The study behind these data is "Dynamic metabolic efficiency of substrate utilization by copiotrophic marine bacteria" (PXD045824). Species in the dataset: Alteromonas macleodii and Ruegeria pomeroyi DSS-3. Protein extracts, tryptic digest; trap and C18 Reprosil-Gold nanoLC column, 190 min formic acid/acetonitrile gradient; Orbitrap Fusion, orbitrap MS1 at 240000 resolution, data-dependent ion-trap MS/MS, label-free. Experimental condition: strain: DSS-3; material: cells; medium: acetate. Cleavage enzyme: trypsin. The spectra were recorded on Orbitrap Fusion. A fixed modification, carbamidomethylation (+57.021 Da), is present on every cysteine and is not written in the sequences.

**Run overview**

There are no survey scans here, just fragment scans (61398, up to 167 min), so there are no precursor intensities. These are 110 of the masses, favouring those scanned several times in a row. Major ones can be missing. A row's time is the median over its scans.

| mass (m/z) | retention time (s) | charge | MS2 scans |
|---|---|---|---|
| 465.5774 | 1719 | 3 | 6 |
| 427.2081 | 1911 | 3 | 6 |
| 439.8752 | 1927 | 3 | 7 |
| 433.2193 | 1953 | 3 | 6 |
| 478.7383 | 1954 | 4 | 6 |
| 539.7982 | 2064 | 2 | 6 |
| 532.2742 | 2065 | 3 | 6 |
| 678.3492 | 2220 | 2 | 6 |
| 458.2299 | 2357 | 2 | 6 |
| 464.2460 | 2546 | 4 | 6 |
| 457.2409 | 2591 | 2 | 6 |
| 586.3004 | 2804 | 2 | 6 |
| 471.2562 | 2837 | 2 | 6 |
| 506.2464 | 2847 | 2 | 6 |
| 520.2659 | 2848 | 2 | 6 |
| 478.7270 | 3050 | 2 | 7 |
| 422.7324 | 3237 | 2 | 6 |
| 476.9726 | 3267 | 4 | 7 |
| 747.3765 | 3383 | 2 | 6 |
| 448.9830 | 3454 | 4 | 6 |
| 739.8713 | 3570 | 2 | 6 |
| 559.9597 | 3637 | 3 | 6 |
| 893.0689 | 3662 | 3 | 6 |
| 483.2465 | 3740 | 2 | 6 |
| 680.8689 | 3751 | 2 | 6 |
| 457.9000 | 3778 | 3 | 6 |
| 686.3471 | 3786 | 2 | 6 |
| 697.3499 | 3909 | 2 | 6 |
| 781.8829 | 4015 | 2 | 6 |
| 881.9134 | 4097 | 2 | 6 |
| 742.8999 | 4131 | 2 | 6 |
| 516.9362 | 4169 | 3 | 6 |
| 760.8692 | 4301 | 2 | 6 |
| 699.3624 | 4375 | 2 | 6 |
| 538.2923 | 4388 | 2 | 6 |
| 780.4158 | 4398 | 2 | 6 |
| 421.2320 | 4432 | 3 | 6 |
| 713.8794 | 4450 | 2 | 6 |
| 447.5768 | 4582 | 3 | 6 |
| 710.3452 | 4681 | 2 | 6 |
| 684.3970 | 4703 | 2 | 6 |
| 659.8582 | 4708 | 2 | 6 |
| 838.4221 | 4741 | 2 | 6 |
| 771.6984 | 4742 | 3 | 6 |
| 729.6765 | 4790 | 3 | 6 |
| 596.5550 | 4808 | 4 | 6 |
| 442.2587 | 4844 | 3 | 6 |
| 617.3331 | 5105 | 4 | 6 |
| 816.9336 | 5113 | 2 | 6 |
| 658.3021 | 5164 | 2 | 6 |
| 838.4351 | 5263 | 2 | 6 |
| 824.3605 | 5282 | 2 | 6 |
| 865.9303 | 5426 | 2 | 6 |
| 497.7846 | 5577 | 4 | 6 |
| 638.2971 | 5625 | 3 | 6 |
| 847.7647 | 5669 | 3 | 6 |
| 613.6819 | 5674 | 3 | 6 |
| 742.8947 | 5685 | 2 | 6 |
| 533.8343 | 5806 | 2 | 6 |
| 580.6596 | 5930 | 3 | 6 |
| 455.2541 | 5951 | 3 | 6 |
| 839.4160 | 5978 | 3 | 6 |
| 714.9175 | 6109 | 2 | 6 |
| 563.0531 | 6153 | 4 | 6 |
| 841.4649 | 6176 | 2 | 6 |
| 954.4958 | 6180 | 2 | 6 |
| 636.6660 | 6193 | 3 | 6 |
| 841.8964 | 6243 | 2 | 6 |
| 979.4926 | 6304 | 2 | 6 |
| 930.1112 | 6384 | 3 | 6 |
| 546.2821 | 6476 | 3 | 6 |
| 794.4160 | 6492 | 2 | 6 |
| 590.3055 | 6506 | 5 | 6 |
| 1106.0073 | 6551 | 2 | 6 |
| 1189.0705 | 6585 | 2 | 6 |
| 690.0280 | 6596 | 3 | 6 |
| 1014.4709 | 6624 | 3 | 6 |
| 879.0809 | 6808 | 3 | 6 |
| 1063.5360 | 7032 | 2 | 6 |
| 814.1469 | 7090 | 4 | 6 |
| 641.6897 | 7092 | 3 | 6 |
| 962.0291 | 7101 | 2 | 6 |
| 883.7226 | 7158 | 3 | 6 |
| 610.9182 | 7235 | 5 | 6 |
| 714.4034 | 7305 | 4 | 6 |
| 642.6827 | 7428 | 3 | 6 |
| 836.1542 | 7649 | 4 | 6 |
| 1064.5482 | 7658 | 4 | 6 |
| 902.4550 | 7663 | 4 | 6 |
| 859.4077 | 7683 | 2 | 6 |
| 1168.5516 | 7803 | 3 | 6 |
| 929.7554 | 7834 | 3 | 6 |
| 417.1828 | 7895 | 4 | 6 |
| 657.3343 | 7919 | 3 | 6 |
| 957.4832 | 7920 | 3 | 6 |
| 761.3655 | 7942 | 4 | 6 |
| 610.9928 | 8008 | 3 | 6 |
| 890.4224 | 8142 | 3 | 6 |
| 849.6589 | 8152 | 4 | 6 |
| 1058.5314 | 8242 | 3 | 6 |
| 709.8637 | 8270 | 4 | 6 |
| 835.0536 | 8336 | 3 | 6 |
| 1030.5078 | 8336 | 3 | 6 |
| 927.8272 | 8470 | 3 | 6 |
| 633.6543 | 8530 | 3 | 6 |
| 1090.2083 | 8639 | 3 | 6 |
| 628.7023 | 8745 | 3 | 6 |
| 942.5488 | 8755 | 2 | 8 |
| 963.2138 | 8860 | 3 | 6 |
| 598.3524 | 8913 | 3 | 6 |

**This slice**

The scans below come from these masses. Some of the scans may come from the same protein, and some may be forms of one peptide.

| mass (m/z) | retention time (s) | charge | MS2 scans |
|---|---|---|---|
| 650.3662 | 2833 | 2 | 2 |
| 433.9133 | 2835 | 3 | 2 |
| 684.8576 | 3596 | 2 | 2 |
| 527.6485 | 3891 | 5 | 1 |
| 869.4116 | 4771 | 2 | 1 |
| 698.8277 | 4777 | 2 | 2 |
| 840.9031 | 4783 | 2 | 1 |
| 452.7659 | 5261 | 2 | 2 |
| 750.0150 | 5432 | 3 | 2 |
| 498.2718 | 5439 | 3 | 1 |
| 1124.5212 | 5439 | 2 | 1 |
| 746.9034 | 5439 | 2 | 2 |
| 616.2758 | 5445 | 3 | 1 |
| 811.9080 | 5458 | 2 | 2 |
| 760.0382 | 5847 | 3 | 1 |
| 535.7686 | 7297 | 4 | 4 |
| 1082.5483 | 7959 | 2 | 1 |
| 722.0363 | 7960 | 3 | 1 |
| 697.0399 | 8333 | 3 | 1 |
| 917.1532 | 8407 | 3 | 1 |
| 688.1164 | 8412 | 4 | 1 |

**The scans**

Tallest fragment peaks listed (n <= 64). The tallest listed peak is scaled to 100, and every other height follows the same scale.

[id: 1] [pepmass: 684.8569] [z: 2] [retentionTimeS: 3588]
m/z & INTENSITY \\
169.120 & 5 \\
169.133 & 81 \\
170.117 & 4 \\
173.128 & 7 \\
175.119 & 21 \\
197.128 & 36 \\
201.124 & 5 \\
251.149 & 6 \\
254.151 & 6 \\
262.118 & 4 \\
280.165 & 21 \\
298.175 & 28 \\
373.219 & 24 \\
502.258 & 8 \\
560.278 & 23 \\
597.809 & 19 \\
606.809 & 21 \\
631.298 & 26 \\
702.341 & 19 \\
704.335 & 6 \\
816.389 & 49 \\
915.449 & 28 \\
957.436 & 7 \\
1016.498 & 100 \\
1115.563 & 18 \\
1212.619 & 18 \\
Ion assignments:
| m/z | ion |
|---|---|
| 175.119 | y1 |
| 373.219 | y3 |
| 502.258 | y4 |
| 631.298 | y5 |
| 702.341 | y6 |
| 816.389 | y7 |
| 915.449 | y8 |
| 1016.498 | y9 |
| 1115.563 | y10 |
| 1212.619 | y11 |
| 606.809 | y11^2 |
| 254.151 | b3 |
| 597.809 | y11-H2O^2 |
| 169.133 | int(VP-CO) |
| 173.128 | int(VT-CO) |
| 197.128 | int(VP) |
| 201.124 | int(VT) |
| 280.165 | int(PVT-H2O) |
| 298.175 | int(PVT) |
Top hit: GVPVTVNAEEPTR
Est. probability: 99%
Protein: Amidohydrolase family protein (SPO2810, Q5LPN8)

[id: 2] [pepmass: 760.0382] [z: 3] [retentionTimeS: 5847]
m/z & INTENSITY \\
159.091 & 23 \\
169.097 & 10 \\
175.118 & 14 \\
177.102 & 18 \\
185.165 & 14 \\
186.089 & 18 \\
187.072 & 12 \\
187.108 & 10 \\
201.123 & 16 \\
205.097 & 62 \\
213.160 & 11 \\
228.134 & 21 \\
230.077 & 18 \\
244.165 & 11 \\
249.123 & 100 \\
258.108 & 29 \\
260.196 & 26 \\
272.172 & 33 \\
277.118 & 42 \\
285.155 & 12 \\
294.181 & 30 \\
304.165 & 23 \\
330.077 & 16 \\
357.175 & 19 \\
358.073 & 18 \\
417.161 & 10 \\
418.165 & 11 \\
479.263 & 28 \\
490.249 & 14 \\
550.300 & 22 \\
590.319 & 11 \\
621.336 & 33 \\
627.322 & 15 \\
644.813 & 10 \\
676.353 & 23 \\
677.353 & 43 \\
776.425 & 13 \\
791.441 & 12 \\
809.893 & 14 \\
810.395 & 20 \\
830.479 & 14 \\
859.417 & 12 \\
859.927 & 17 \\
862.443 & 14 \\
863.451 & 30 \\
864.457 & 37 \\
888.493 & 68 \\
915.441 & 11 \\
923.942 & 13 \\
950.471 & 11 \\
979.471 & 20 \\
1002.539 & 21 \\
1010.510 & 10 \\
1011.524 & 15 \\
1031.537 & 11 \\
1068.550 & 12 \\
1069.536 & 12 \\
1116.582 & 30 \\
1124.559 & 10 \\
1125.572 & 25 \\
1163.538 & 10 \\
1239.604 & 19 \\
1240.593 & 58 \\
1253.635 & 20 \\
Ion assignments:
| m/z | ion |
|---|---|
| 294.181 | y2 |
| 479.263 | y4 |
| 550.300 | y5 |
| 621.336 | y6 |
| 791.441 | y8 |
| 888.493 | y9 |
| 1002.539 | y10 |
| 1116.582 | y11 |
| 1253.635 | y12 |
| 627.322 | y12^2 |
| 809.893 | y15^2 |
| 859.417 | y16^2 |
| 923.942 | y17^2 |
| 205.097 | b2 |
| 304.165 | b3 |
| 915.441 | y17-NH3^2 |
| 979.471 | y18-NH3^2 |
| 177.102 | a2 |
| 285.155 | int(GVQ) |
| 357.175 | int(VQE) |
| 810.395 | y15^2 isotope |
Top hit: FGVQEVYAMHNNPGLAAGQFK
Est. probability: 99%
Protein: Amidohydrolase family protein (SPO2810, Q5LPN8)

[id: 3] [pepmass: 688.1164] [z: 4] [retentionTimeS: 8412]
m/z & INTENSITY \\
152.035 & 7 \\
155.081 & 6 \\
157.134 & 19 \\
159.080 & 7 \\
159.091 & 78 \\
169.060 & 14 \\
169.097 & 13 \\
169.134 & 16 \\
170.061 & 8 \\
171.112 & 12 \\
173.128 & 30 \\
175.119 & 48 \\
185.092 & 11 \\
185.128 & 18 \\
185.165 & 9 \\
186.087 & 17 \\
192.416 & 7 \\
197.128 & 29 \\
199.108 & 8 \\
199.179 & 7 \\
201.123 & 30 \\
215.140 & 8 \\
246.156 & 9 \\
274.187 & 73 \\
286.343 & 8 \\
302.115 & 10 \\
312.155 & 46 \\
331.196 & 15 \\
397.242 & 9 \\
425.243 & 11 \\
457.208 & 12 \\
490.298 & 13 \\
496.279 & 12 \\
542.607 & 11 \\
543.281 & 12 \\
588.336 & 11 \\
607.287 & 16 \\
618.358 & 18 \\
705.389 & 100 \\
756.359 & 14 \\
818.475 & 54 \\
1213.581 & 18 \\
Ion assignments:
| m/z | ion |
|---|---|
| 175.119 | y1 |
| 490.298 | y4 |
| 618.358 | y5 |
| 705.389 | y6 |
| 818.475 | y7 |
| 201.123 | b2 |
| 397.242 | b4 |
| 173.128 | a2 |
| 157.134 | int(IA-CO) |
| 169.134 | int(PV-CO) |
| 171.112 | int(GL) |
| 185.092 | int(SP) |
| 185.128 | int(IA) |
| 197.128 | int(PV) |
| 215.140 | int(TL) |
| 312.155 | int(PVD) |
| 425.243 | int(PVDI) |
| 496.279 | int(PVDIA) |
| 159.091 | imm W |
Top hit: LSPVDIAGLDKWEAYTTAISQTLTR
Est. probability: 90%
Protein: NDP-polyphosphate phosphotransferase 3 (SPO1727, Q5LSN8)

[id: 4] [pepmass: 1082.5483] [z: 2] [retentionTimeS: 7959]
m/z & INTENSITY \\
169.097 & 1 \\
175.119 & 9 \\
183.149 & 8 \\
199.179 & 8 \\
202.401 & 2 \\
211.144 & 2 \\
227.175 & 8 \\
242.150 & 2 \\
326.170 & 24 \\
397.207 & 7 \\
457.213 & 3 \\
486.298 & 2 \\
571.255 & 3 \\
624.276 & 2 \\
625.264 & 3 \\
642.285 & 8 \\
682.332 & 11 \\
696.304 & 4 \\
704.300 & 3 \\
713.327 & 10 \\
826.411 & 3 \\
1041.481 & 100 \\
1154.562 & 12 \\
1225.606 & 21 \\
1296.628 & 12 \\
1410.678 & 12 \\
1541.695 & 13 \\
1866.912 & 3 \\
Ion assignments:
| m/z | ion |
|---|---|
| 175.119 | y1 |
| 682.332 | y5 |
| 1041.481 | y8 |
| 1154.562 | y9 |
| 1225.606 | y10 |
| 1296.628 | y11 |
| 1410.678 | y12 |
| 227.175 | b2 |
| 199.179 | a2 |
| 169.097 | int(AP) |
| 183.149 | int(PL-CO) |
| 211.144 | int(PL) |
| 326.170 | int(PLD) |
| 397.207 | int(APLD) |
| 457.213 | int(PLDM) |
| 571.255 | int(PLDMN) |
Top hit: LIAPLDMNAAIPFDCLAYR
Est. probability: 99%
Protein: Protocatechuate 3,4-dioxygenase beta subunit (pcaH, F7IWM1)

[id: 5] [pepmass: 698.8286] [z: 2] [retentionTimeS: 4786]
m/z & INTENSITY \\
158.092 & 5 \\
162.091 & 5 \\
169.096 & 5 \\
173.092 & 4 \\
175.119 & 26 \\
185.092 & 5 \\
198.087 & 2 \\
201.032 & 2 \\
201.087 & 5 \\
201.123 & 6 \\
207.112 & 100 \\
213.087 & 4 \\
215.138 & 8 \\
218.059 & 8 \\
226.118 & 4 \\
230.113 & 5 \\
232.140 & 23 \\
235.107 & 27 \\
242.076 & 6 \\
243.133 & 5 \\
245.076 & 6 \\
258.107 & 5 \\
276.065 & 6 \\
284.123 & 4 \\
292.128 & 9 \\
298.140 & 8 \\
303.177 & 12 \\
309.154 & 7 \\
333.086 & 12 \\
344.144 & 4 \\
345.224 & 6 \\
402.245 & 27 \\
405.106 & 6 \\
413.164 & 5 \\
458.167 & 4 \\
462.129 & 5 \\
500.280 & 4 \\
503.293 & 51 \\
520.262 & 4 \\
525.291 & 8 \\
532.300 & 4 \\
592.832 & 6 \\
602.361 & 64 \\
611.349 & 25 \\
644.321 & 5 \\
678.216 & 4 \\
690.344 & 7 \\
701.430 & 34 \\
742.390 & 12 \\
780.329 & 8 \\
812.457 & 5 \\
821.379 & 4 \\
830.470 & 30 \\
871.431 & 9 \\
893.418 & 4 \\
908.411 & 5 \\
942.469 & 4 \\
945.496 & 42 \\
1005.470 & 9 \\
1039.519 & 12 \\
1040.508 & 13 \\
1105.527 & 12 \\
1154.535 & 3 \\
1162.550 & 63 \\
Ion assignments:
| m/z | ion |
|---|---|
| 175.119 | y1 |
| 232.140 | y2 |
| 345.224 | y3 |
| 402.245 | y4 |
| 503.293 | y5 |
| 602.361 | y6 |
| 701.430 | y7 |
| 830.470 | y8 |
| 945.496 | y9 |
| 1105.527 | y10 |
| 1162.550 | y11 |
| 235.107 | b2 |
| 292.128 | b3 |
| 158.092 | y1-NH3 |
| 812.457 | y8-H2O |
| 678.216 | b6-H2O |
| 207.112 | a2 |
| 201.123 | int(VT) |
| 218.059 | int(GC) |
| 245.076 | int(DE) |
| 276.065 | int(CD) |
| 333.086 | int(GCD) |
| 344.144 | int(DEV) |
| 405.106 | int(CDE) |
| 462.129 | int(GCDE) |
Top hit: SFGCDEVVTGIGR
Est. probability: 99%
Protein: Amidohydrolase family protein (SPO2810, Q5LPN8)

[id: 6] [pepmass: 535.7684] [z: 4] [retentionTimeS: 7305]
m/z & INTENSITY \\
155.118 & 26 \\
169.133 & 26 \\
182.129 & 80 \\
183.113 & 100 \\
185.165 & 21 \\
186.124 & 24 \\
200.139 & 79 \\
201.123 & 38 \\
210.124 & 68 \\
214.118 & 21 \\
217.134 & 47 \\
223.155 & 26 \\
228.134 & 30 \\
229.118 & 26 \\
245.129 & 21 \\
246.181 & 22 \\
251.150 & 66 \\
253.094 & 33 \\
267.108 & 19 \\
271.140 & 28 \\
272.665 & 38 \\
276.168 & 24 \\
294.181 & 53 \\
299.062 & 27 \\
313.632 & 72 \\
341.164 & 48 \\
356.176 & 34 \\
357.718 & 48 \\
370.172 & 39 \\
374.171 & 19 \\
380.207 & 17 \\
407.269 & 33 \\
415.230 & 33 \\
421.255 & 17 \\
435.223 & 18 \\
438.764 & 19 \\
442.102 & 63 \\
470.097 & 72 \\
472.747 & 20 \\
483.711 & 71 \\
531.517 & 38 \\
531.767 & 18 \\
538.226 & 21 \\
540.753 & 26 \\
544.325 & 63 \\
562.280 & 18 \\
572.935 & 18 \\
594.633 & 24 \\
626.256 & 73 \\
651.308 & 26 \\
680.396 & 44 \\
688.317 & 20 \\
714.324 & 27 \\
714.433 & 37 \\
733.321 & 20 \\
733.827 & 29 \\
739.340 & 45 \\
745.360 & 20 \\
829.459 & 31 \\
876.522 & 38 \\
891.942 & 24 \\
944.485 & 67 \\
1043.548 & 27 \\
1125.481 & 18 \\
Ion assignments:
| m/z | ion |
|---|---|
| 294.181 | y2 |
| 407.269 | y3 |
| 544.325 | y4 |
| 272.665 | y4^2 |
| 714.433 | y6 |
| 357.718 | y6^2 |
| 829.459 | y7 |
| 415.230 | y7^2 |
| 944.485 | y8 |
| 472.747 | y8^2 |
| 1043.548 | y9 |
| 562.280 | y14^3 |
| 594.633 | y15^3 |
| 228.134 | b2 |
| 210.124 | b2-H2O |
| 341.164 | b3-H2O |
| 714.324 | b6-H2O |
| 483.711 | b8-H2O^2 |
| 540.753 | b9-NH3^2 |
| 733.321 | b13-H2O^2 |
| 733.827 | b13-NH3^2 |
| 200.139 | a2 |
| 531.517 | prec-NH3^4 |
| 374.171 | int(PFE) |
| 421.255 | int(GIHL) |
| 626.256 | int(PFEHD) |
| 739.340 | int(PFEHDL) |
| 531.767 | prec-NH3^4 isotope |
Top hit: QVMPFEHDLVDDGIHLFK
Est. probability: 99%
Protein: NDP-polyphosphate phosphotransferase 3 (SPO1727, Q5LSN8)

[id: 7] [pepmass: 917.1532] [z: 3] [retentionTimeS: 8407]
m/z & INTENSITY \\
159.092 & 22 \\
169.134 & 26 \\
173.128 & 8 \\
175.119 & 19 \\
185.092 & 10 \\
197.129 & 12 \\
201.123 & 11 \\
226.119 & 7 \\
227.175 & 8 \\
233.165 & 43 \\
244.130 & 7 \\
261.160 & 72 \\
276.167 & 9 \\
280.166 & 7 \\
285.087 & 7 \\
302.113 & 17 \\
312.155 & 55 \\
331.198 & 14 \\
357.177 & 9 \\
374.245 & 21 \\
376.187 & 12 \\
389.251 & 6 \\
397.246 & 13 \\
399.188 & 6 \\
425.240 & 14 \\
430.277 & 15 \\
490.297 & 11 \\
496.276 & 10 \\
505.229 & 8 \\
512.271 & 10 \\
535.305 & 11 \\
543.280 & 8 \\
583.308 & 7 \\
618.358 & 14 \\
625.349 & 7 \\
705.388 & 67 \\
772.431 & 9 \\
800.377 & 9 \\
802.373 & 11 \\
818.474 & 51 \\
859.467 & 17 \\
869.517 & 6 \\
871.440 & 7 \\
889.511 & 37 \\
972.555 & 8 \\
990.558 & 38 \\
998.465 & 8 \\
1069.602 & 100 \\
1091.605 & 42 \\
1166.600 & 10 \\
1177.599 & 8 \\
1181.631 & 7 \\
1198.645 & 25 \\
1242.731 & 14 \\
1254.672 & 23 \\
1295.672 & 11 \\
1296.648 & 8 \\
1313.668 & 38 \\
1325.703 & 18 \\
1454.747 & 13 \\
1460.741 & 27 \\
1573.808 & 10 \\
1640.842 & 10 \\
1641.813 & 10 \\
The same neutral mass as scan 3, in a different charge state and at about the same time. Shared peaks include that scan's b2, b4, y1, y4, y5, y6 and y7.
Ion assignments:
| m/z | ion |
|---|---|
| 175.119 | y1 |
| 276.167 | y2 |
| 389.251 | y3 |
| 490.297 | y4 |
| 618.358 | y5 |
| 705.388 | y6 |
| 818.474 | y7 |
| 889.511 | y8 |
| 990.558 | y9 |
| 1091.605 | y10 |
| 1254.672 | y11 |
| 1325.703 | y12 |
| 1454.747 | y13 |
| 1640.842 | y14 |
| 201.123 | b2 |
| 397.246 | b4 |
| 512.271 | b5 |
| 625.349 | b6 |
| 972.555 | y9-H2O |
| 280.166 | b3-H2O |
| 1641.813 | b15-NH3 |
| 871.440 | b16-H2O^2 |
| 173.128 | a2 |
| 312.155 | int(PVD) |
| 357.177 | int(DIAG) |
| 399.188 | int(SPVD) |
| 425.240 | int(PVDI) |
| 496.276 | int(PVDIA) |
| 159.092 | imm W |
Top hit: LSPVDIAGLDKWEAYTTAISQTLTR
Est. probability: 99%
Protein: NDP-polyphosphate phosphotransferase 3 (SPO1727, Q5LSN8)

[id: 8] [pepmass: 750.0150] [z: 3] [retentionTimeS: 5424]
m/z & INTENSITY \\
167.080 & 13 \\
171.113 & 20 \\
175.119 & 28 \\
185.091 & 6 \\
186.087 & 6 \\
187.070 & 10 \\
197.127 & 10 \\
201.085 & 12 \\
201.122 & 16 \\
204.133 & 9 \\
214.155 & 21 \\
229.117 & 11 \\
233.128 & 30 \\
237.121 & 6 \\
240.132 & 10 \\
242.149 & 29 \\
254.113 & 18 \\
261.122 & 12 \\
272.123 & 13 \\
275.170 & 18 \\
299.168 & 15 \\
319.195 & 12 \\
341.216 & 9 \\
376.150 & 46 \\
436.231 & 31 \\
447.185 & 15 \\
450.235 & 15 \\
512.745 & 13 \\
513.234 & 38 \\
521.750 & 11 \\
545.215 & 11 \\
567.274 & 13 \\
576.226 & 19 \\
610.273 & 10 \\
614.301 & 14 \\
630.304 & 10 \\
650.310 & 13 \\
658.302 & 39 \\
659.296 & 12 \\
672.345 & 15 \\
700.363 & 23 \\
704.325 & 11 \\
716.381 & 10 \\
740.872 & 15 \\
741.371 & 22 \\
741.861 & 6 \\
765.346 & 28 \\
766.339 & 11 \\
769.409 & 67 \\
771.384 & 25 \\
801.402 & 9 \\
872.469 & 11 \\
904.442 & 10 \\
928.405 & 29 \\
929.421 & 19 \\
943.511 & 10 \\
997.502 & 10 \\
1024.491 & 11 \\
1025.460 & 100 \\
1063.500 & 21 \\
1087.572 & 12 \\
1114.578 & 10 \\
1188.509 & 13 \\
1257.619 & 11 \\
Ion assignments:
| m/z | ion |
|---|---|
| 319.195 | y3 |
| 450.235 | y4 |
| 650.310 | y6 |
| 765.346 | y7 |
| 928.405 | y8 |
| 1025.460 | y9 |
| 513.234 | y9^2 |
| 1188.509 | y10 |
| 187.070 | b2 |
| 545.215 | b5 |
| 658.302 | b6 |
| 771.384 | b7 |
| 201.122 | y2-NH3 |
| 521.750 | b10-H2O^2 |
| 630.304 | a6 |
| 376.150 | int(PYD) |
| 447.185 | int(PYDA) |
| 576.226 | int(PYDAE) |
Top hit: ADKDDILSTTYPYDAEMTAK
Est. probability: 99%
Protein: NDP-polyphosphate phosphotransferase 3 (SPO1727, Q5LSN8)

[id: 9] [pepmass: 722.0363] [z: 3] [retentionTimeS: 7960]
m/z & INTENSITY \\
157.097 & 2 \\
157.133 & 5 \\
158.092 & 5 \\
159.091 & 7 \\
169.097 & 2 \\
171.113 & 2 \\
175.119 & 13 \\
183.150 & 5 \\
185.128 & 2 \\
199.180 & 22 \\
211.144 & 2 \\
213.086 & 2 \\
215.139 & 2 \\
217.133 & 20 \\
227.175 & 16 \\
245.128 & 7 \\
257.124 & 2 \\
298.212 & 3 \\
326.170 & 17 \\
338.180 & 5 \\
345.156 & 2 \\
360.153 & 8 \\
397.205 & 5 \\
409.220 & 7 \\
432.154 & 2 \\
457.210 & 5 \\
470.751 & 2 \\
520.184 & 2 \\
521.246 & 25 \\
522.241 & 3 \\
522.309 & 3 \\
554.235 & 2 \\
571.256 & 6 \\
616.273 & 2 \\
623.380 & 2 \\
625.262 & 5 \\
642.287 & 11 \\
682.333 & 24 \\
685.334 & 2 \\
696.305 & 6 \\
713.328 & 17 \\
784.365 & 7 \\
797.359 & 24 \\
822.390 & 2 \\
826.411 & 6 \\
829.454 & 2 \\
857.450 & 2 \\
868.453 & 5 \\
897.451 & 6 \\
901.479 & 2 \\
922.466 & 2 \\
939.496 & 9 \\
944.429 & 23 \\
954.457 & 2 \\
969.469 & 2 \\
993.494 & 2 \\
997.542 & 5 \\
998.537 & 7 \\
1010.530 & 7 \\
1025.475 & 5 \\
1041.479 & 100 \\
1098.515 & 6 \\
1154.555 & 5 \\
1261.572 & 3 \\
Same neutral mass as scan 4, in a different charge state and at about the same time. Shared peaks include that scan's b2, y1, y5, y8 and y9.
Ion assignments:
| m/z | ion |
|---|---|
| 175.119 | y1 |
| 338.180 | y2 |
| 409.220 | y3 |
| 522.309 | y4 |
| 682.333 | y5 |
| 797.359 | y6 |
| 944.429 | y7 |
| 1041.479 | y8 |
| 521.246 | y8^2 |
| 1154.555 | y9 |
| 969.469 | y17^2 |
| 227.175 | b2 |
| 298.212 | b3 |
| 623.380 | b6 |
| 868.453 | b8 |
| 939.496 | b9 |
| 1010.530 | b10 |
| 158.092 | y1-NH3 |
| 922.466 | b9-NH3 |
| 993.494 | b10-NH3 |
| 199.180 | a2 |
| 157.133 | int(IA-CO) |
| 169.097 | int(AP) |
| 183.150 | int(PL-CO) |
| 185.128 | int(IA) |
| 211.144 | int(PL) |
| 217.133 | int(PF-CO) |
| 245.128 | int(PF) |
| 257.124 | int(NAA) |
| 326.170 | int(PLD) |
| 345.156 | int(CLA) |
| 360.153 | int(PFD) |
| 397.205 | int(APLD) |
| 432.154 | int(DMNA) |
| 457.210 | int(PLDM) |
| 520.184 | int(PFDC) |
| 571.256 | int(PLDMN) |
| 642.287 | int(PLDMNA) |
Top hit: LIAPLDMNAAIPFDCLAYR
Est. probability: 99%
Protein: Protocatechuate 3,4-dioxygenase beta subunit (pcaH, F7IWM1)

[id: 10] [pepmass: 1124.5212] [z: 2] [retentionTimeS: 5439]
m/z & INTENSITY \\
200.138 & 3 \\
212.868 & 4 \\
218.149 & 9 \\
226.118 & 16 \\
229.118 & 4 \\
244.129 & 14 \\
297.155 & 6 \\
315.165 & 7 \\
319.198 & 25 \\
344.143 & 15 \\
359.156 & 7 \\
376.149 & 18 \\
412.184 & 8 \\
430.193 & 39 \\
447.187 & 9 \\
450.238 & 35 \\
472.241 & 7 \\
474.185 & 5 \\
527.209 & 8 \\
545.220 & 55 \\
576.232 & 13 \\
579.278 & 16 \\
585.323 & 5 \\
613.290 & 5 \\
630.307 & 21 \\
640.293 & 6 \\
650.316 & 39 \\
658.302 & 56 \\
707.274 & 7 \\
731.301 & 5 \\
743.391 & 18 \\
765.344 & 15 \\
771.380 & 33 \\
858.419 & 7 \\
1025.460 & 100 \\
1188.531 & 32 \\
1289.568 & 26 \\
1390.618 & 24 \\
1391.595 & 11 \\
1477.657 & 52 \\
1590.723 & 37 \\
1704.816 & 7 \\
The same neutral mass as scan 8, at another charge and at about the same time. Shared peaks include scan 8's b6, b7, y3, y4, y6, y7, y9 and y10.
Ion assignments:
| m/z | ion |
|---|---|
| 218.149 | y2 |
| 319.198 | y3 |
| 450.238 | y4 |
| 579.278 | y5 |
| 650.316 | y6 |
| 765.344 | y7 |
| 1025.460 | y9 |
| 1188.531 | y10 |
| 1289.568 | y11 |
| 1390.618 | y12 |
| 1477.657 | y13 |
| 1590.723 | y14 |
| 315.165 | b3 |
| 430.193 | b4 |
| 545.220 | b5 |
| 658.302 | b6 |
| 771.380 | b7 |
| 858.419 | b8 |
| 200.138 | y2-H2O |
| 297.155 | b3-H2O |
| 412.184 | b4-H2O |
| 527.209 | b5-H2O |
| 640.293 | b6-H2O |
| 630.307 | a6 |
| 743.391 | a7 |
| 229.118 | int(DI) |
| 244.129 | int(DK) |
| 344.143 | int(DDI) |
| 359.156 | int(DKD) |
| 376.149 | int(PYD) |
| 447.187 | int(PYDA) |
| 472.241 | int(KDDI) |
| 474.185 | int(DKDD) |
| 576.232 | int(PYDAE) |
| 707.274 | int(PYDAEM) |
Top hit: ADKDDILSTTYPYDAEMTAK
Est. probability: 99%
Protein: NDP-polyphosphate phosphotransferase 3 (SPO1727, Q5LSN8)

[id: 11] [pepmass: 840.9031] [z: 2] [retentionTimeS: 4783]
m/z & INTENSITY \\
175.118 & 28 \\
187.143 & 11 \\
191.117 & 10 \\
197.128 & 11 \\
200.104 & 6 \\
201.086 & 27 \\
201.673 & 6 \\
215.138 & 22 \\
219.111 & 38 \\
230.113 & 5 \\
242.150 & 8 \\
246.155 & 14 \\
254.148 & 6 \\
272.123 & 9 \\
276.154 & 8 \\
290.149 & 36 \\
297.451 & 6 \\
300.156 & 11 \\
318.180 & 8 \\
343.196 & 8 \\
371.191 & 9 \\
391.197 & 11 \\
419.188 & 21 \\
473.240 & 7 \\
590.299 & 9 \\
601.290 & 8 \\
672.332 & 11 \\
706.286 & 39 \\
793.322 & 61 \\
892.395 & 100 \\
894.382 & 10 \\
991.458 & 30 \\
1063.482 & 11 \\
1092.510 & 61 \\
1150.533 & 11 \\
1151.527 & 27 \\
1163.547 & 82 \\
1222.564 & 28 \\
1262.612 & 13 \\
Ion assignments:
| m/z | ion |
|---|---|
| 175.118 | y1 |
| 246.155 | y2 |
| 706.286 | y7 |
| 793.322 | y8 |
| 892.395 | y9 |
| 991.458 | y10 |
| 1092.510 | y11 |
| 1163.547 | y12 |
| 1262.612 | y13 |
| 219.111 | b2 |
| 290.149 | b3 |
| 419.188 | b4 |
| 672.332 | b7-H2O |
| 191.117 | a2 |
| 391.197 | a4 |
| 201.086 | int(AE) |
| 272.123 | int(AAE) |
| 300.156 | int(AEV) |
| 343.196 | int(VVSG) |
| 371.191 | int(AAEV) |
Top hit: FAAEVATVVSGGCGEAR
Est. probability: 99%
Protein: Amidohydrolase family protein (SPO2810, Q5LPN8)

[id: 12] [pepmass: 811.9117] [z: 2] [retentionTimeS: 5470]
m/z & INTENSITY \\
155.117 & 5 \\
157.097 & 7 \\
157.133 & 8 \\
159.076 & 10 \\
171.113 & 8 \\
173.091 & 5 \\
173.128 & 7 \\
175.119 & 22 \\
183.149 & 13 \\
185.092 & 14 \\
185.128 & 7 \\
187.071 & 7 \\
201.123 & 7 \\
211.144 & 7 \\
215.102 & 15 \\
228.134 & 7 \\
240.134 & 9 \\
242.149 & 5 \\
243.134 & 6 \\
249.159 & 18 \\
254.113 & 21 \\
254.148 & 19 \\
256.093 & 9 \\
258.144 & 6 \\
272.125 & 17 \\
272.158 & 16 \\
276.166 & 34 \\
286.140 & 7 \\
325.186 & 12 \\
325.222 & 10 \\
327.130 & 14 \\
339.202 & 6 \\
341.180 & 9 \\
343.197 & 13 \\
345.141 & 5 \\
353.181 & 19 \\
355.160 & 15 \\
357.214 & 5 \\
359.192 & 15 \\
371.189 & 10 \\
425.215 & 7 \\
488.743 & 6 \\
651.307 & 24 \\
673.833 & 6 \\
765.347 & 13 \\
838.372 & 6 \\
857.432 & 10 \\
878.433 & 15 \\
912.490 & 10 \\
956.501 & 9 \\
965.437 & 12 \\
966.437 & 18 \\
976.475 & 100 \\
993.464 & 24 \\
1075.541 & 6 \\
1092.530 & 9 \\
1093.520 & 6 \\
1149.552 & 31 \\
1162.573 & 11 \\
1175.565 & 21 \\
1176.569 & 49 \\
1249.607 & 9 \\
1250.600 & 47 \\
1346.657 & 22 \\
Ion assignments:
| m/z | ion |
|---|---|
| 175.119 | y1 |
| 276.166 | y2 |
| 488.743 | y8^2 |
| 1075.541 | y9 |
| 1162.573 | y10 |
| 1249.607 | y11 |
| 1346.657 | y12 |
| 673.833 | y12^2 |
| 976.475 | b9 |
| 249.159 | a2 |
| 254.113 | int(PSS-H2O) |
| 272.125 | int(PSS) |
| 371.189 | int(PSSV) |
Top hit: LYPSSVPMTEELTR
Est. probability: 90%
Protein: ErfK/YbiS/YcfS/YnhG family protein (SPO2205, Q5LRC4)

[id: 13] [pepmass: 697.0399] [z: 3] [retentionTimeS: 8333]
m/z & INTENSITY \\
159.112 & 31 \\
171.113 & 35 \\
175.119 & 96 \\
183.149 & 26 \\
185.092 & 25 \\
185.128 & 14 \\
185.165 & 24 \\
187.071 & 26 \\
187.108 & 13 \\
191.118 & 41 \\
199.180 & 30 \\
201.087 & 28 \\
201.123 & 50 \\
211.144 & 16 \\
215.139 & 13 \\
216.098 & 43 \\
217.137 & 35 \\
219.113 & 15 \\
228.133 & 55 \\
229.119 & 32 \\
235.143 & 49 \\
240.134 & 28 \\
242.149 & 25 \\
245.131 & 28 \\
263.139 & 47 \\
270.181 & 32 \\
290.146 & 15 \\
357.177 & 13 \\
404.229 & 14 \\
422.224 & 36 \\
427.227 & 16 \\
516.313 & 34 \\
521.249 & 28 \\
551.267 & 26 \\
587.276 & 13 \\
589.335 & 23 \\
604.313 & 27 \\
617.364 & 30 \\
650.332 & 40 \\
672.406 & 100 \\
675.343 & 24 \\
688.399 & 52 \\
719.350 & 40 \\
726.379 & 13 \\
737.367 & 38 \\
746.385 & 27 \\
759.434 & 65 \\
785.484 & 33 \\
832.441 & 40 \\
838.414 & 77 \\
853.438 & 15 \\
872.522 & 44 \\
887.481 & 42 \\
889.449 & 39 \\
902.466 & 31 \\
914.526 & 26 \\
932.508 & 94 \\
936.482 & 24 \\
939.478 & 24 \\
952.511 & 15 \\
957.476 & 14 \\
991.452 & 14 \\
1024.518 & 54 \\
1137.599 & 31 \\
Ion assignments:
| m/z | ion |
|---|---|
| 422.224 | y4 |
| 551.267 | y5 |
| 650.332 | y6 |
| 737.367 | y7 |
| 838.414 | y8 |
| 1024.518 | y10 |
| 1137.599 | y11 |
| 216.098 | b2 |
| 853.438 | b8 |
| 952.511 | b9 |
| 719.350 | y7-H2O |
Top hit: NTDPILQAVLSVTSVETSSK
Est. probability: 90%
Protein: Amidohydrolase family protein (SPO2810, Q5LPN8)
Probable second peptide in the scan: VYVGAVGDITAEELGVLLDR [z=3] - y1 175.119, b2 263.139, y2 290.146, y4 516.313, b6 589.335, y6 672.406, y7 785.484, y8 914.526

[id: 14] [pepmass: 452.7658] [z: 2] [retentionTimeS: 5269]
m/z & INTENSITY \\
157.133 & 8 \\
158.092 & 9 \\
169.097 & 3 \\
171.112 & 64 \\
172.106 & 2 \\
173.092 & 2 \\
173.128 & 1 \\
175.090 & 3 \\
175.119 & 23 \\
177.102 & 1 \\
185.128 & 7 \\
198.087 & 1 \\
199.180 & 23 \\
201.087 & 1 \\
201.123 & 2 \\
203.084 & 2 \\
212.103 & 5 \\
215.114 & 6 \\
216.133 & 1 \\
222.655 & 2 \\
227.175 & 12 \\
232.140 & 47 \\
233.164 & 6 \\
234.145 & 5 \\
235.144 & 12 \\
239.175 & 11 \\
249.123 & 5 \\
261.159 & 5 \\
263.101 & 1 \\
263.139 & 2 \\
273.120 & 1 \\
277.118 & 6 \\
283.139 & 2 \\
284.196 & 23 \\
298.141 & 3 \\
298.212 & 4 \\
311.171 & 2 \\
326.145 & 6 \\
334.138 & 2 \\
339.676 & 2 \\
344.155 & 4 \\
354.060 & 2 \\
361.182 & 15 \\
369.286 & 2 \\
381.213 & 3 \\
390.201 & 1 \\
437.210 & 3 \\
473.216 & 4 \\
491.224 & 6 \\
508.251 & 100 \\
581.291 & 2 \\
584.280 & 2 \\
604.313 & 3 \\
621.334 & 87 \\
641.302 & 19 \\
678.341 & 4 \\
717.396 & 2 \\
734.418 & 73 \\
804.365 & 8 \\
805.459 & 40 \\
Ion assignments:
| m/z | ion |
|---|---|
| 175.119 | y1 |
| 232.140 | y2 |
| 361.182 | y3 |
| 508.251 | y4 |
| 621.334 | y5 |
| 311.171 | y5^2 |
| 734.418 | y6 |
| 805.459 | y7 |
| 171.112 | b2 |
| 284.196 | b3 |
| 158.092 | y1-NH3 |
| 215.114 | y2-NH3 |
| 344.155 | y3-NH3 |
| 491.224 | y4-NH3 |
| 604.313 | y5-NH3 |
| 717.396 | y6-NH3 |
| 157.133 | int(AL-CO) |
| 185.128 | int(AL) |
| 199.180 | int(LL-CO) |
| 227.175 | int(LL) |
| 233.164 | int(LF-CO) |
| 249.123 | int(FE-CO) |
| 261.159 | int(LF) |
| 277.118 | int(FE) |
| 298.212 | int(ALL) |
| 334.138 | int(FEG) |
| 390.201 | int(LFE) |
Top hit: VALLFEGR
Est. probability: 90%
Lower-ranked matches: VAILFEGR (confidence 10%)
Mass alone cannot separate the I and L versions.
Protein: NDP-polyphosphate phosphotransferase 3 (SPO1727, Q5LSN8)

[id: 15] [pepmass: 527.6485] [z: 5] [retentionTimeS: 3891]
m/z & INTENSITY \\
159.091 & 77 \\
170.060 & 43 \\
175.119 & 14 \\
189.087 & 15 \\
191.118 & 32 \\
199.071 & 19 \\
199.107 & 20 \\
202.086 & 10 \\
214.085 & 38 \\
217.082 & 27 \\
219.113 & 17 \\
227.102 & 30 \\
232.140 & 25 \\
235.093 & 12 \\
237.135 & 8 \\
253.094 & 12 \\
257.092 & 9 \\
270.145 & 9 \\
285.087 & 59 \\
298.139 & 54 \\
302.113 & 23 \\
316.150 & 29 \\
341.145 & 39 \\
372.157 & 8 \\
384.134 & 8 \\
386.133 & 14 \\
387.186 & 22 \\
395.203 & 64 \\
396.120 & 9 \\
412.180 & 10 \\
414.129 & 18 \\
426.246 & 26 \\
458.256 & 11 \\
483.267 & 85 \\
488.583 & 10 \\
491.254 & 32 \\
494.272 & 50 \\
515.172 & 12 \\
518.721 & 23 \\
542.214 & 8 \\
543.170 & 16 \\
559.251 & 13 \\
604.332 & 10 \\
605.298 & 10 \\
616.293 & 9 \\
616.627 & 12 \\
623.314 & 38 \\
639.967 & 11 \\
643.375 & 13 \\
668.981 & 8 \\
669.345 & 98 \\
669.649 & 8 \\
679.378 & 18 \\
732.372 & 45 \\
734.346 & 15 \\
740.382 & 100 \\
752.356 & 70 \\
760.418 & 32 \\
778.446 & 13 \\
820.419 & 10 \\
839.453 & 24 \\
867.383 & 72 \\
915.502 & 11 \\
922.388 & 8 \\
Ion assignments:
| m/z | ion |
|---|---|
| 679.378 | y6 |
| 778.446 | y7 |
| 915.502 | y8 |
| 458.256 | y8^2 |
| 732.372 | y14^2 |
| 488.583 | y14^3 |
| 616.293 | y17^3 |
| 639.967 | y18^3 |
| 668.981 | y19^3 |
| 219.113 | b2 |
| 559.251 | b5 |
| 191.118 | a2 |
| 616.627 | y17^3 isotope |
Top hit: FAPENASAMDHPGEGHAHVYVNGVK
Est. probability: 90%
Protein: DUF4399 domain-containing protein (SPO2877, Q5LPH1)
Probable second peptide in the scan: DTVAWGPGPR [z=2] - y1 175.119, b2 217.082, b3 316.150, b4 387.186, y4 426.246, y5 483.267, y6 669.345, y7 740.382, y8 839.453

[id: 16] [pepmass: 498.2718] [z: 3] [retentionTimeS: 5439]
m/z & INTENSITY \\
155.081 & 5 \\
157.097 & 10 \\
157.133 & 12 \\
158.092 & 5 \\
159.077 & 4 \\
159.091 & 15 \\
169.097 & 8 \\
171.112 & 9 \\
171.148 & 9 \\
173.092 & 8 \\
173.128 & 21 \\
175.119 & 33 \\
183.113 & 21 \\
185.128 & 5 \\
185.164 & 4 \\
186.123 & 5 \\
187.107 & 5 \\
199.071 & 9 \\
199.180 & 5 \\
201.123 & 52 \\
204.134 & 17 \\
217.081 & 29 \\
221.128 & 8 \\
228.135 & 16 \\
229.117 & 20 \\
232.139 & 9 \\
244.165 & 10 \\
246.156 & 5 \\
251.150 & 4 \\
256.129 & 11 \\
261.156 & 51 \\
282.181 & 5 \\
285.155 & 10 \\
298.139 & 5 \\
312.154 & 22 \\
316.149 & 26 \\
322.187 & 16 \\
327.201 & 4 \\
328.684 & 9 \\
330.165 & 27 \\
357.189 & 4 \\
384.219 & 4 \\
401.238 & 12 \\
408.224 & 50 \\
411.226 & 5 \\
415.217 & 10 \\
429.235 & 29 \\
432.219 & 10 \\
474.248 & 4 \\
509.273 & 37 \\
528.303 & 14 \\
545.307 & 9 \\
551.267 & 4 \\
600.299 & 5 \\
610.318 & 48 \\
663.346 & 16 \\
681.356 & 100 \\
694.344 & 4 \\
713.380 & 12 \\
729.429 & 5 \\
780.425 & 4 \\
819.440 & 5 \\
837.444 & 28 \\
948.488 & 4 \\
Ion assignments:
| m/z | ion |
|---|---|
| 204.134 | y2 |
| 261.156 | y3 |
| 408.224 | y4 |
| 509.273 | y5 |
| 610.318 | y6 |
| 681.356 | y7 |
| 780.425 | y8 |
| 837.444 | y9 |
| 201.123 | b2 |
| 330.165 | b3 |
| 429.235 | b4 |
| 528.303 | b5 |
| 713.380 | b7 |
| 186.123 | y2-H2O |
| 187.107 | y2-NH3 |
| 663.346 | y7-H2O |
| 819.440 | y9-H2O |
| 474.248 | y10-H2O^2 |
| 183.113 | b2-H2O |
| 312.154 | b3-H2O |
| 411.226 | b4-H2O |
| 173.128 | a2 |
| 401.238 | a4 |
| 155.081 | int(AT-H2O) |
| 157.097 | int(GV) |
| 171.112 | int(VA) |
| 173.092 | int(AT) |
| 199.071 | int(SE-H2O) |
| 217.081 | int(SE) |
| 228.135 | int(VQ) |
| 229.117 | int(EV) |
| 285.155 | int(VQG) |
| 298.139 | int(SEV-H2O) |
| 316.149 | int(SEV) |
| 327.201 | int(VVQ) |
| 415.217 | int(SEVV) |
Top hit: LSEVVQGVATTFGGK
Est. probability: 99%
Protein: Amidohydrolase family protein (SPO2810, Q5LPN8)

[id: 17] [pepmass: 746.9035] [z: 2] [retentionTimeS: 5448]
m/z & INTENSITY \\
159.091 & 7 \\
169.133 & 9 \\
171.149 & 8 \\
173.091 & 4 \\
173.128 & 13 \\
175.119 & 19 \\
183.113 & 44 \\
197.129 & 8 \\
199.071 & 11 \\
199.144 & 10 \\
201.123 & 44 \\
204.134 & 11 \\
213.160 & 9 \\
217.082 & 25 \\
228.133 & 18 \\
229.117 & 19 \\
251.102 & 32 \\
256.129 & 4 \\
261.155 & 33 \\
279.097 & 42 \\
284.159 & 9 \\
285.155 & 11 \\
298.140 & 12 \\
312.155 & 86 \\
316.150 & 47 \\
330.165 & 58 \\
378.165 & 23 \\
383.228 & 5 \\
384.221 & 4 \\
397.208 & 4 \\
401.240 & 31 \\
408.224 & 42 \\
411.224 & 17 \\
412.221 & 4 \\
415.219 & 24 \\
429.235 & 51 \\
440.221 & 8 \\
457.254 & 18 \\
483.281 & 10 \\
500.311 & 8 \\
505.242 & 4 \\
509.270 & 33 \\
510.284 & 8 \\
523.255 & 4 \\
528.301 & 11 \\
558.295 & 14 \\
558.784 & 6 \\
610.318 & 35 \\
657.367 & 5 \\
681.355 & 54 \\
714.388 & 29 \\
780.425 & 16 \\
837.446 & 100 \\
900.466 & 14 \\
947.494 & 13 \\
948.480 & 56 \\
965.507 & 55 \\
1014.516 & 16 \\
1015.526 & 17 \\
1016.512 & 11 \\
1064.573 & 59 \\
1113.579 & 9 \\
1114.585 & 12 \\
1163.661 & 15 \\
The same neutral mass as scan 16, at another charge and at about the same time. The peaks in common include that scan's y2, y3, y4, y5, y6, y7, y8 and y9.
Ion assignments:
| m/z | ion |
|---|---|
| 204.134 | y2 |
| 261.155 | y3 |
| 408.224 | y4 |
| 509.270 | y5 |
| 610.318 | y6 |
| 681.355 | y7 |
| 780.425 | y8 |
| 837.446 | y9 |
| 965.507 | y10 |
| 1064.573 | y11 |
| 201.123 | b2 |
| 330.165 | b3 |
| 429.235 | b4 |
| 528.301 | b5 |
| 947.494 | y10-H2O |
| 948.480 | y10-NH3 |
| 183.113 | b2-H2O |
| 312.155 | b3-H2O |
| 411.224 | b4-H2O |
| 173.128 | a2 |
| 401.240 | a4 |
| 500.311 | a5 |
| 171.149 | int(VV-CO) |
| 173.091 | int(AT) |
| 199.071 | int(SE-H2O) |
| 199.144 | int(VV) |
| 217.082 | int(SE) |
| 228.133 | int(VQ) |
| 229.117 | int(EV) |
| 285.155 | int(VQG) |
| 298.140 | int(SEV-H2O) |
| 316.150 | int(SEV) |
| 384.221 | int(VVQG) |
| 415.219 | int(SEVV) |
Top hit: LSEVVQGVATTFGGK
Est. probability: 99%
Protein: Amidohydrolase family protein (SPO2810, Q5LPN8)
Probable second peptide in the scan: DYVVNWGVTPGQR [z=2] - y1 175.119, b2 279.097, b3 378.165, y4 457.254, y5 558.295, y6 657.367, y7 714.388, y8 900.466, y9 1014.516, y10 1113.579

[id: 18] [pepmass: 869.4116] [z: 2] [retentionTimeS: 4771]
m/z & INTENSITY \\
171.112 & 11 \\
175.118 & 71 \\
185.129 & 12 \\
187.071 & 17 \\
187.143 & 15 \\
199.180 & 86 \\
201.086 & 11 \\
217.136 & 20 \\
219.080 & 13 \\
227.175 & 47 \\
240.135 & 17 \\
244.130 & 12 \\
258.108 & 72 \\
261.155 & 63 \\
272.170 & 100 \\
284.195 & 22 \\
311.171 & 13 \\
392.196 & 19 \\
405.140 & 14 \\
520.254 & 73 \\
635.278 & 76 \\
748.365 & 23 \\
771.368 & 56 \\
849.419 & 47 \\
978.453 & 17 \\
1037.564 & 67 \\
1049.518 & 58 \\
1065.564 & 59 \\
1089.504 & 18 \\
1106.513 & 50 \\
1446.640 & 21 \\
Ion assignments: none made
Top hit: unidentified

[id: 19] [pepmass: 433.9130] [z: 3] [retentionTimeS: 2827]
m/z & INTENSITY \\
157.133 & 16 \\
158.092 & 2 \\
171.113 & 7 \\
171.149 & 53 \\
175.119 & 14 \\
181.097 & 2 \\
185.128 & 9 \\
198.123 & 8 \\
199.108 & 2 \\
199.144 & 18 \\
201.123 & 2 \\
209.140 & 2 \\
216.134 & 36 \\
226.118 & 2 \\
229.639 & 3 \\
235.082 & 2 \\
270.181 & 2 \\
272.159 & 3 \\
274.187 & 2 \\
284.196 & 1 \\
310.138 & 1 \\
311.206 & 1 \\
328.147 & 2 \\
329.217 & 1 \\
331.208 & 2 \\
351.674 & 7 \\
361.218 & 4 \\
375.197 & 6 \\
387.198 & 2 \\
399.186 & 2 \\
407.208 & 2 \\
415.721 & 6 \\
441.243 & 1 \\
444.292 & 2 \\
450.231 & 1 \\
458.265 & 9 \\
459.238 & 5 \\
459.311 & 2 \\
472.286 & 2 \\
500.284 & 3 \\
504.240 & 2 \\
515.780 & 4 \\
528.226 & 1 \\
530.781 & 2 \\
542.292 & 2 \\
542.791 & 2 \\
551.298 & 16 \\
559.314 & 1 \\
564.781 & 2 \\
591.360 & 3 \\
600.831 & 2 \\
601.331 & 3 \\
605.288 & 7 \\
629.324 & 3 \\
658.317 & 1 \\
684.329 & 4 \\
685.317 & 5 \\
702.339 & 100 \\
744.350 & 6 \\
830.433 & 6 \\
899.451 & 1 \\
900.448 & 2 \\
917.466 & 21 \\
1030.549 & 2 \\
Ion assignments:
| m/z | ion |
|---|---|
| 175.119 | y1 |
| 375.197 | y3 |
| 504.240 | y4 |
| 605.288 | y5 |
| 702.339 | y6 |
| 351.674 | y6^2 |
| 830.433 | y7 |
| 415.721 | y7^2 |
| 917.466 | y8 |
| 459.238 | y8^2 |
| 1030.549 | y9 |
| 515.780 | y9^2 |
| 551.298 | y10^2 |
| 600.831 | y11^2 |
| 199.144 | b2 |
| 270.181 | b3 |
| 158.092 | y1-NH3 |
| 684.329 | y6-H2O |
| 685.317 | y6-NH3 |
| 407.208 | y7-NH3^2 |
| 899.451 | y8-H2O |
| 900.448 | y8-NH3 |
| 450.231 | y8-H2O^2 |
| 542.292 | y10-H2O^2 |
| 171.149 | a2 |
| 157.133 | int(AL-CO) |
| 171.113 | int(VA) |
| 181.097 | int(PT-H2O) |
| 185.128 | int(AL) |
| 198.123 | int(SK-H2O) |
| 199.108 | int(PT) |
| 201.123 | int(LS) |
| 216.134 | int(SK) |
| 272.159 | int(ALS) |
| 284.196 | int(VAL) |
| 310.138 | int(PTE-H2O) |
| 311.206 | int(LSK-H2O) |
| 328.147 | int(PTE) |
| 329.217 | int(LSK) |
| 399.186 | int(PTEA) |
| 528.226 | int(PTEAE) |
| 542.791 | y10-H2O^2 isotope |
| 601.331 | y11^2 isotope |
Top hit: VVALSKPTEAER
Est. probability: 99%
Protein: NDP-polyphosphate phosphotransferase 3 (SPO1727, Q5LSN8)
Probable second peptide in the scan: TRELEDTPSVR [z=3] - y2 274.187, y3 361.218, b3 387.198, b4 500.284, y5 559.314, b5 629.324, b6 744.350

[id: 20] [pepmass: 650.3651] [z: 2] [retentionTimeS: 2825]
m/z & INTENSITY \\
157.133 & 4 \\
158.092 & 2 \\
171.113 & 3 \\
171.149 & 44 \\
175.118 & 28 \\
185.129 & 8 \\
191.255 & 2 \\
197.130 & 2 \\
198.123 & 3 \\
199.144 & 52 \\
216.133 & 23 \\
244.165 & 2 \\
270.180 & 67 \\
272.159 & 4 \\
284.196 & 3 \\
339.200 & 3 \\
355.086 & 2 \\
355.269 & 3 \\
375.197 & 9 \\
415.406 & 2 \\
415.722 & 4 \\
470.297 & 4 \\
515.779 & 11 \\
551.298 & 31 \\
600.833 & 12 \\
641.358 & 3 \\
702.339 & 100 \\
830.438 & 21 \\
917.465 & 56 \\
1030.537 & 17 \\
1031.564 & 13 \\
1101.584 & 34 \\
Same neutral mass as scan 19, at another charge and at about the same time. Shared peaks include scan 19's y3, y6, y7, y7^2, y8, y9^2, y10^2 and y11^2.
Ion assignments:
| m/z | ion |
|---|---|
| 175.118 | y1 |
| 375.197 | y3 |
| 702.339 | y6 |
| 830.438 | y7 |
| 415.722 | y7^2 |
| 917.465 | y8 |
| 515.779 | y9^2 |
| 1101.584 | y10 |
| 551.298 | y10^2 |
| 600.833 | y11^2 |
| 199.144 | b2 |
| 270.180 | b3 |
| 470.297 | b5 |
| 158.092 | y1-NH3 |
| 171.149 | a2 |
| 641.358 | prec-H2O^2 |
| 157.133 | int(AL-CO) |
| 171.113 | int(VA) |
| 185.129 | int(AL) |
| 198.123 | int(SK-H2O) |
| 216.133 | int(SK) |
| 272.159 | int(ALS) |
| 284.196 | int(VAL) |
Top hit: VVALSKPTEAER
Est. probability: 99%
Protein: NDP-polyphosphate phosphotransferase 3 (SPO1727, Q5LSN8)

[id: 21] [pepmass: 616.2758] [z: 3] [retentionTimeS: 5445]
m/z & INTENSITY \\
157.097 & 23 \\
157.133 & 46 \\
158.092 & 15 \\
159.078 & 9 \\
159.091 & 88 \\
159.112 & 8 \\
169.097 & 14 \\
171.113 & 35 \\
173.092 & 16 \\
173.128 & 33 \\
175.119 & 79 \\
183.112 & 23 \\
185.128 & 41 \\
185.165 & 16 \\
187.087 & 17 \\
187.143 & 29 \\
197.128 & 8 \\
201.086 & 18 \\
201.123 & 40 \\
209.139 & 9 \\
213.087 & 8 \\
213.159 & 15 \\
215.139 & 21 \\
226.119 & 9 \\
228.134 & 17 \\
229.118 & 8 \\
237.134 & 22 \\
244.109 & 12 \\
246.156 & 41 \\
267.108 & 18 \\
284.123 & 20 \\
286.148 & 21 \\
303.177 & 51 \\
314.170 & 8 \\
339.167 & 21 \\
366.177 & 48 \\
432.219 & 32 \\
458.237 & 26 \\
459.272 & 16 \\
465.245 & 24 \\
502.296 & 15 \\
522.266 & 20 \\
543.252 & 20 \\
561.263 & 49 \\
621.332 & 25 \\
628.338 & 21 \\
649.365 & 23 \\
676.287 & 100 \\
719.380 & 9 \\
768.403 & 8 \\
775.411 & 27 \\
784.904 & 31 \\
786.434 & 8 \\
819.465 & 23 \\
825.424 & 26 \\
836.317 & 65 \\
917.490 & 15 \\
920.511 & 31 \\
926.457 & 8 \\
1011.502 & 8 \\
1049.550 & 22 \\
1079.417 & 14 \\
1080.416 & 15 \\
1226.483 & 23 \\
Ion assignments:
| m/z | ion |
|---|---|
| 175.119 | y1 |
| 303.177 | y2 |
| 432.219 | y3 |
| 561.263 | y4 |
| 676.287 | y5 |
| 836.317 | y6 |
| 1079.417 | y8 |
| 1226.483 | y9 |
| 157.097 | b2 |
| 522.266 | b5 |
| 621.332 | b6 |
| 768.403 | b7 |
| 825.424 | b8 |
| 1011.502 | b9 |
| 158.092 | y1-NH3 |
| 286.148 | y2-NH3 |
| 543.252 | y4-H2O |
| 201.123 | int(VE-CO) |
| 209.139 | int(HV-CO) |
| 229.118 | int(VE) |
| 237.134 | int(HV) |
| 244.109 | int(GW) |
| 267.108 | int(EH) |
| 366.177 | int(VEH) |
| 465.245 | int(VVEH) |
| 159.091 | imm W |
| 1080.416 | y8 isotope |
Top hit: GVVEHVFGWCDEEQR
Est. probability: 99%
Protein: NDP-polyphosphate phosphotransferase 3 (SPO1727, Q5LSN8)

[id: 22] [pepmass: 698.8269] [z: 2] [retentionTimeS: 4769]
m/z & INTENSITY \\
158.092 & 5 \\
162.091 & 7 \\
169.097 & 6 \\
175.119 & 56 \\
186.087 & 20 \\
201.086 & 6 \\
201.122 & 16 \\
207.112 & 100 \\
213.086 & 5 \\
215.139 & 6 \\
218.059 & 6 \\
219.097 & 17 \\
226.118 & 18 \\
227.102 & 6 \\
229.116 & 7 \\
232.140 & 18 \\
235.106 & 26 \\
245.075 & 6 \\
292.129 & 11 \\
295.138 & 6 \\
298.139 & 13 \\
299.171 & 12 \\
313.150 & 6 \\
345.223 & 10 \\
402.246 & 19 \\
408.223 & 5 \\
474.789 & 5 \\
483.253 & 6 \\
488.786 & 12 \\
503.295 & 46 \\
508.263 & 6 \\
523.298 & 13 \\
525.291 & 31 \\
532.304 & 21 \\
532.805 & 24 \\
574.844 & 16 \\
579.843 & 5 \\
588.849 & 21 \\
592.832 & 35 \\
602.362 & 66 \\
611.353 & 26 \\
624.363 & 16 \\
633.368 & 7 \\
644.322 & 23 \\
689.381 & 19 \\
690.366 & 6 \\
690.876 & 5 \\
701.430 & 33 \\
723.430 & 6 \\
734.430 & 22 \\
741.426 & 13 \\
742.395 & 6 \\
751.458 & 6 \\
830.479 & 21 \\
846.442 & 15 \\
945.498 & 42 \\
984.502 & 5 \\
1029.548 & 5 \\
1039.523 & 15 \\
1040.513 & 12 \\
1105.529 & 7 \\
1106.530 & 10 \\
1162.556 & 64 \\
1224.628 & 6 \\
Same precursor as scan 5 and at about the same time. Shared peaks include scan 5's y4, y5, y6, y7, y8, y9, y10 and y11.
Ion assignments:
| m/z | ion |
|---|---|
| 175.119 | y1 |
| 232.140 | y2 |
| 345.223 | y3 |
| 402.246 | y4 |
| 503.295 | y5 |
| 602.362 | y6 |
| 701.430 | y7 |
| 830.479 | y8 |
| 945.498 | y9 |
| 1105.529 | y10 |
| 1162.556 | y11 |
| 235.106 | b2 |
| 292.129 | b3 |
| 158.092 | y1-NH3 |
| 207.112 | a2 |
| 201.122 | int(VT) |
| 218.059 | int(GC) |
| 229.116 | int(EV) |
| 245.075 | int(DE) |
Top hit: SFGCDEVVTGIGR
Est. probability: 99%
Protein: Amidohydrolase family protein (SPO2810, Q5LPN8)

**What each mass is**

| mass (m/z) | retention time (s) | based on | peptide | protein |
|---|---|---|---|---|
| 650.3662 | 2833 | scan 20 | VVALSKPTEAER | SPO1727 |
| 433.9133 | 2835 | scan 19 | VVALSKPTEAER | SPO1727 |
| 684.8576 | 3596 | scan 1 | GVPVTVNAEEPTR | Amidohydrolase family protein (Q5LPN8) |
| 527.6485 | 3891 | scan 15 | FAPENASAMDHPGEGHAHVYVNGVK | DUF4399 domain-containing protein (Q5LPH1) |
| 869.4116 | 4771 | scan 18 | unlabelled | - |
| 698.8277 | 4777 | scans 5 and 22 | SFGCDEVVTGIGR | Amidohydrolase family protein (Q5LPN8) |
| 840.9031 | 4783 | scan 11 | FAAEVATVVSGGCGEAR | Amidohydrolase family protein (Q5LPN8) |
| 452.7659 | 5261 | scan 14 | VALLFEGR | SPO1727 |
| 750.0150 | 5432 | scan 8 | ADKDDILSTTYPYDAEMTAK | SPO1727 |
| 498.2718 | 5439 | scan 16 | LSEVVQGVATTFGGK | Amidohydrolase family protein (Q5LPN8) |
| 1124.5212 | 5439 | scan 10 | ADKDDILSTTYPYDAEMTAK | SPO1727 |
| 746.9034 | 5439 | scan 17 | LSEVVQGVATTFGGK | Amidohydrolase family protein (Q5LPN8) |
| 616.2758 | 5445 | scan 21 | GVVEHVFGWCDEEQR | SPO1727 |
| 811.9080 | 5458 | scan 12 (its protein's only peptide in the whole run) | LYPSSVPMTEELTR | ErfK/YbiS/YcfS/YnhG family protein (Q5LRC4) (rests on one peptide) |
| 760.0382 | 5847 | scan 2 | FGVQEVYAMHNNPGLAAGQFK | Amidohydrolase family protein (Q5LPN8) |
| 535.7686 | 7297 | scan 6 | QVMPFEHDLVDDGIHLFK | SPO1727 |
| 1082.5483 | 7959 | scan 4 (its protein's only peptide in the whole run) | LIAPLDMNAAIPFDCLAYR | pcaH (rests on one peptide) |
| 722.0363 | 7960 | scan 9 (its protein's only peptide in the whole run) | LIAPLDMNAAIPFDCLAYR | pcaH (rests on one peptide) |
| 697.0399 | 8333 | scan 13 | NTDPILQAVLSVTSVETSSK | Amidohydrolase family protein (Q5LPN8) |
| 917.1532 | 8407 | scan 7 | LSPVDIAGLDKWEAYTTAISQTLTR | SPO1727 |
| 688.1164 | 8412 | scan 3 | LSPVDIAGLDKWEAYTTAISQTLTR | SPO1727 |

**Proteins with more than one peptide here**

- Scans 1, 2, 5, 11, 13, 16, 17 and 22: 6 peptides of Amidohydrolase family protein (SPO2810, Q5LPN8). These scans cover residues 44-56, 156-176, 227-246, 276-290 and 298-327 of its 387 residues.
- Scans 3, 6, 7, 8, 10, 14, 19, 20 and 21: 6 peptides of NDP-polyphosphate phosphotransferase 3 (SPO1727, Q5LSN8). These scans cover residues 40-59, 86-93, 116-127, 156-170, 176-193 and 220-244 of its 301 residues.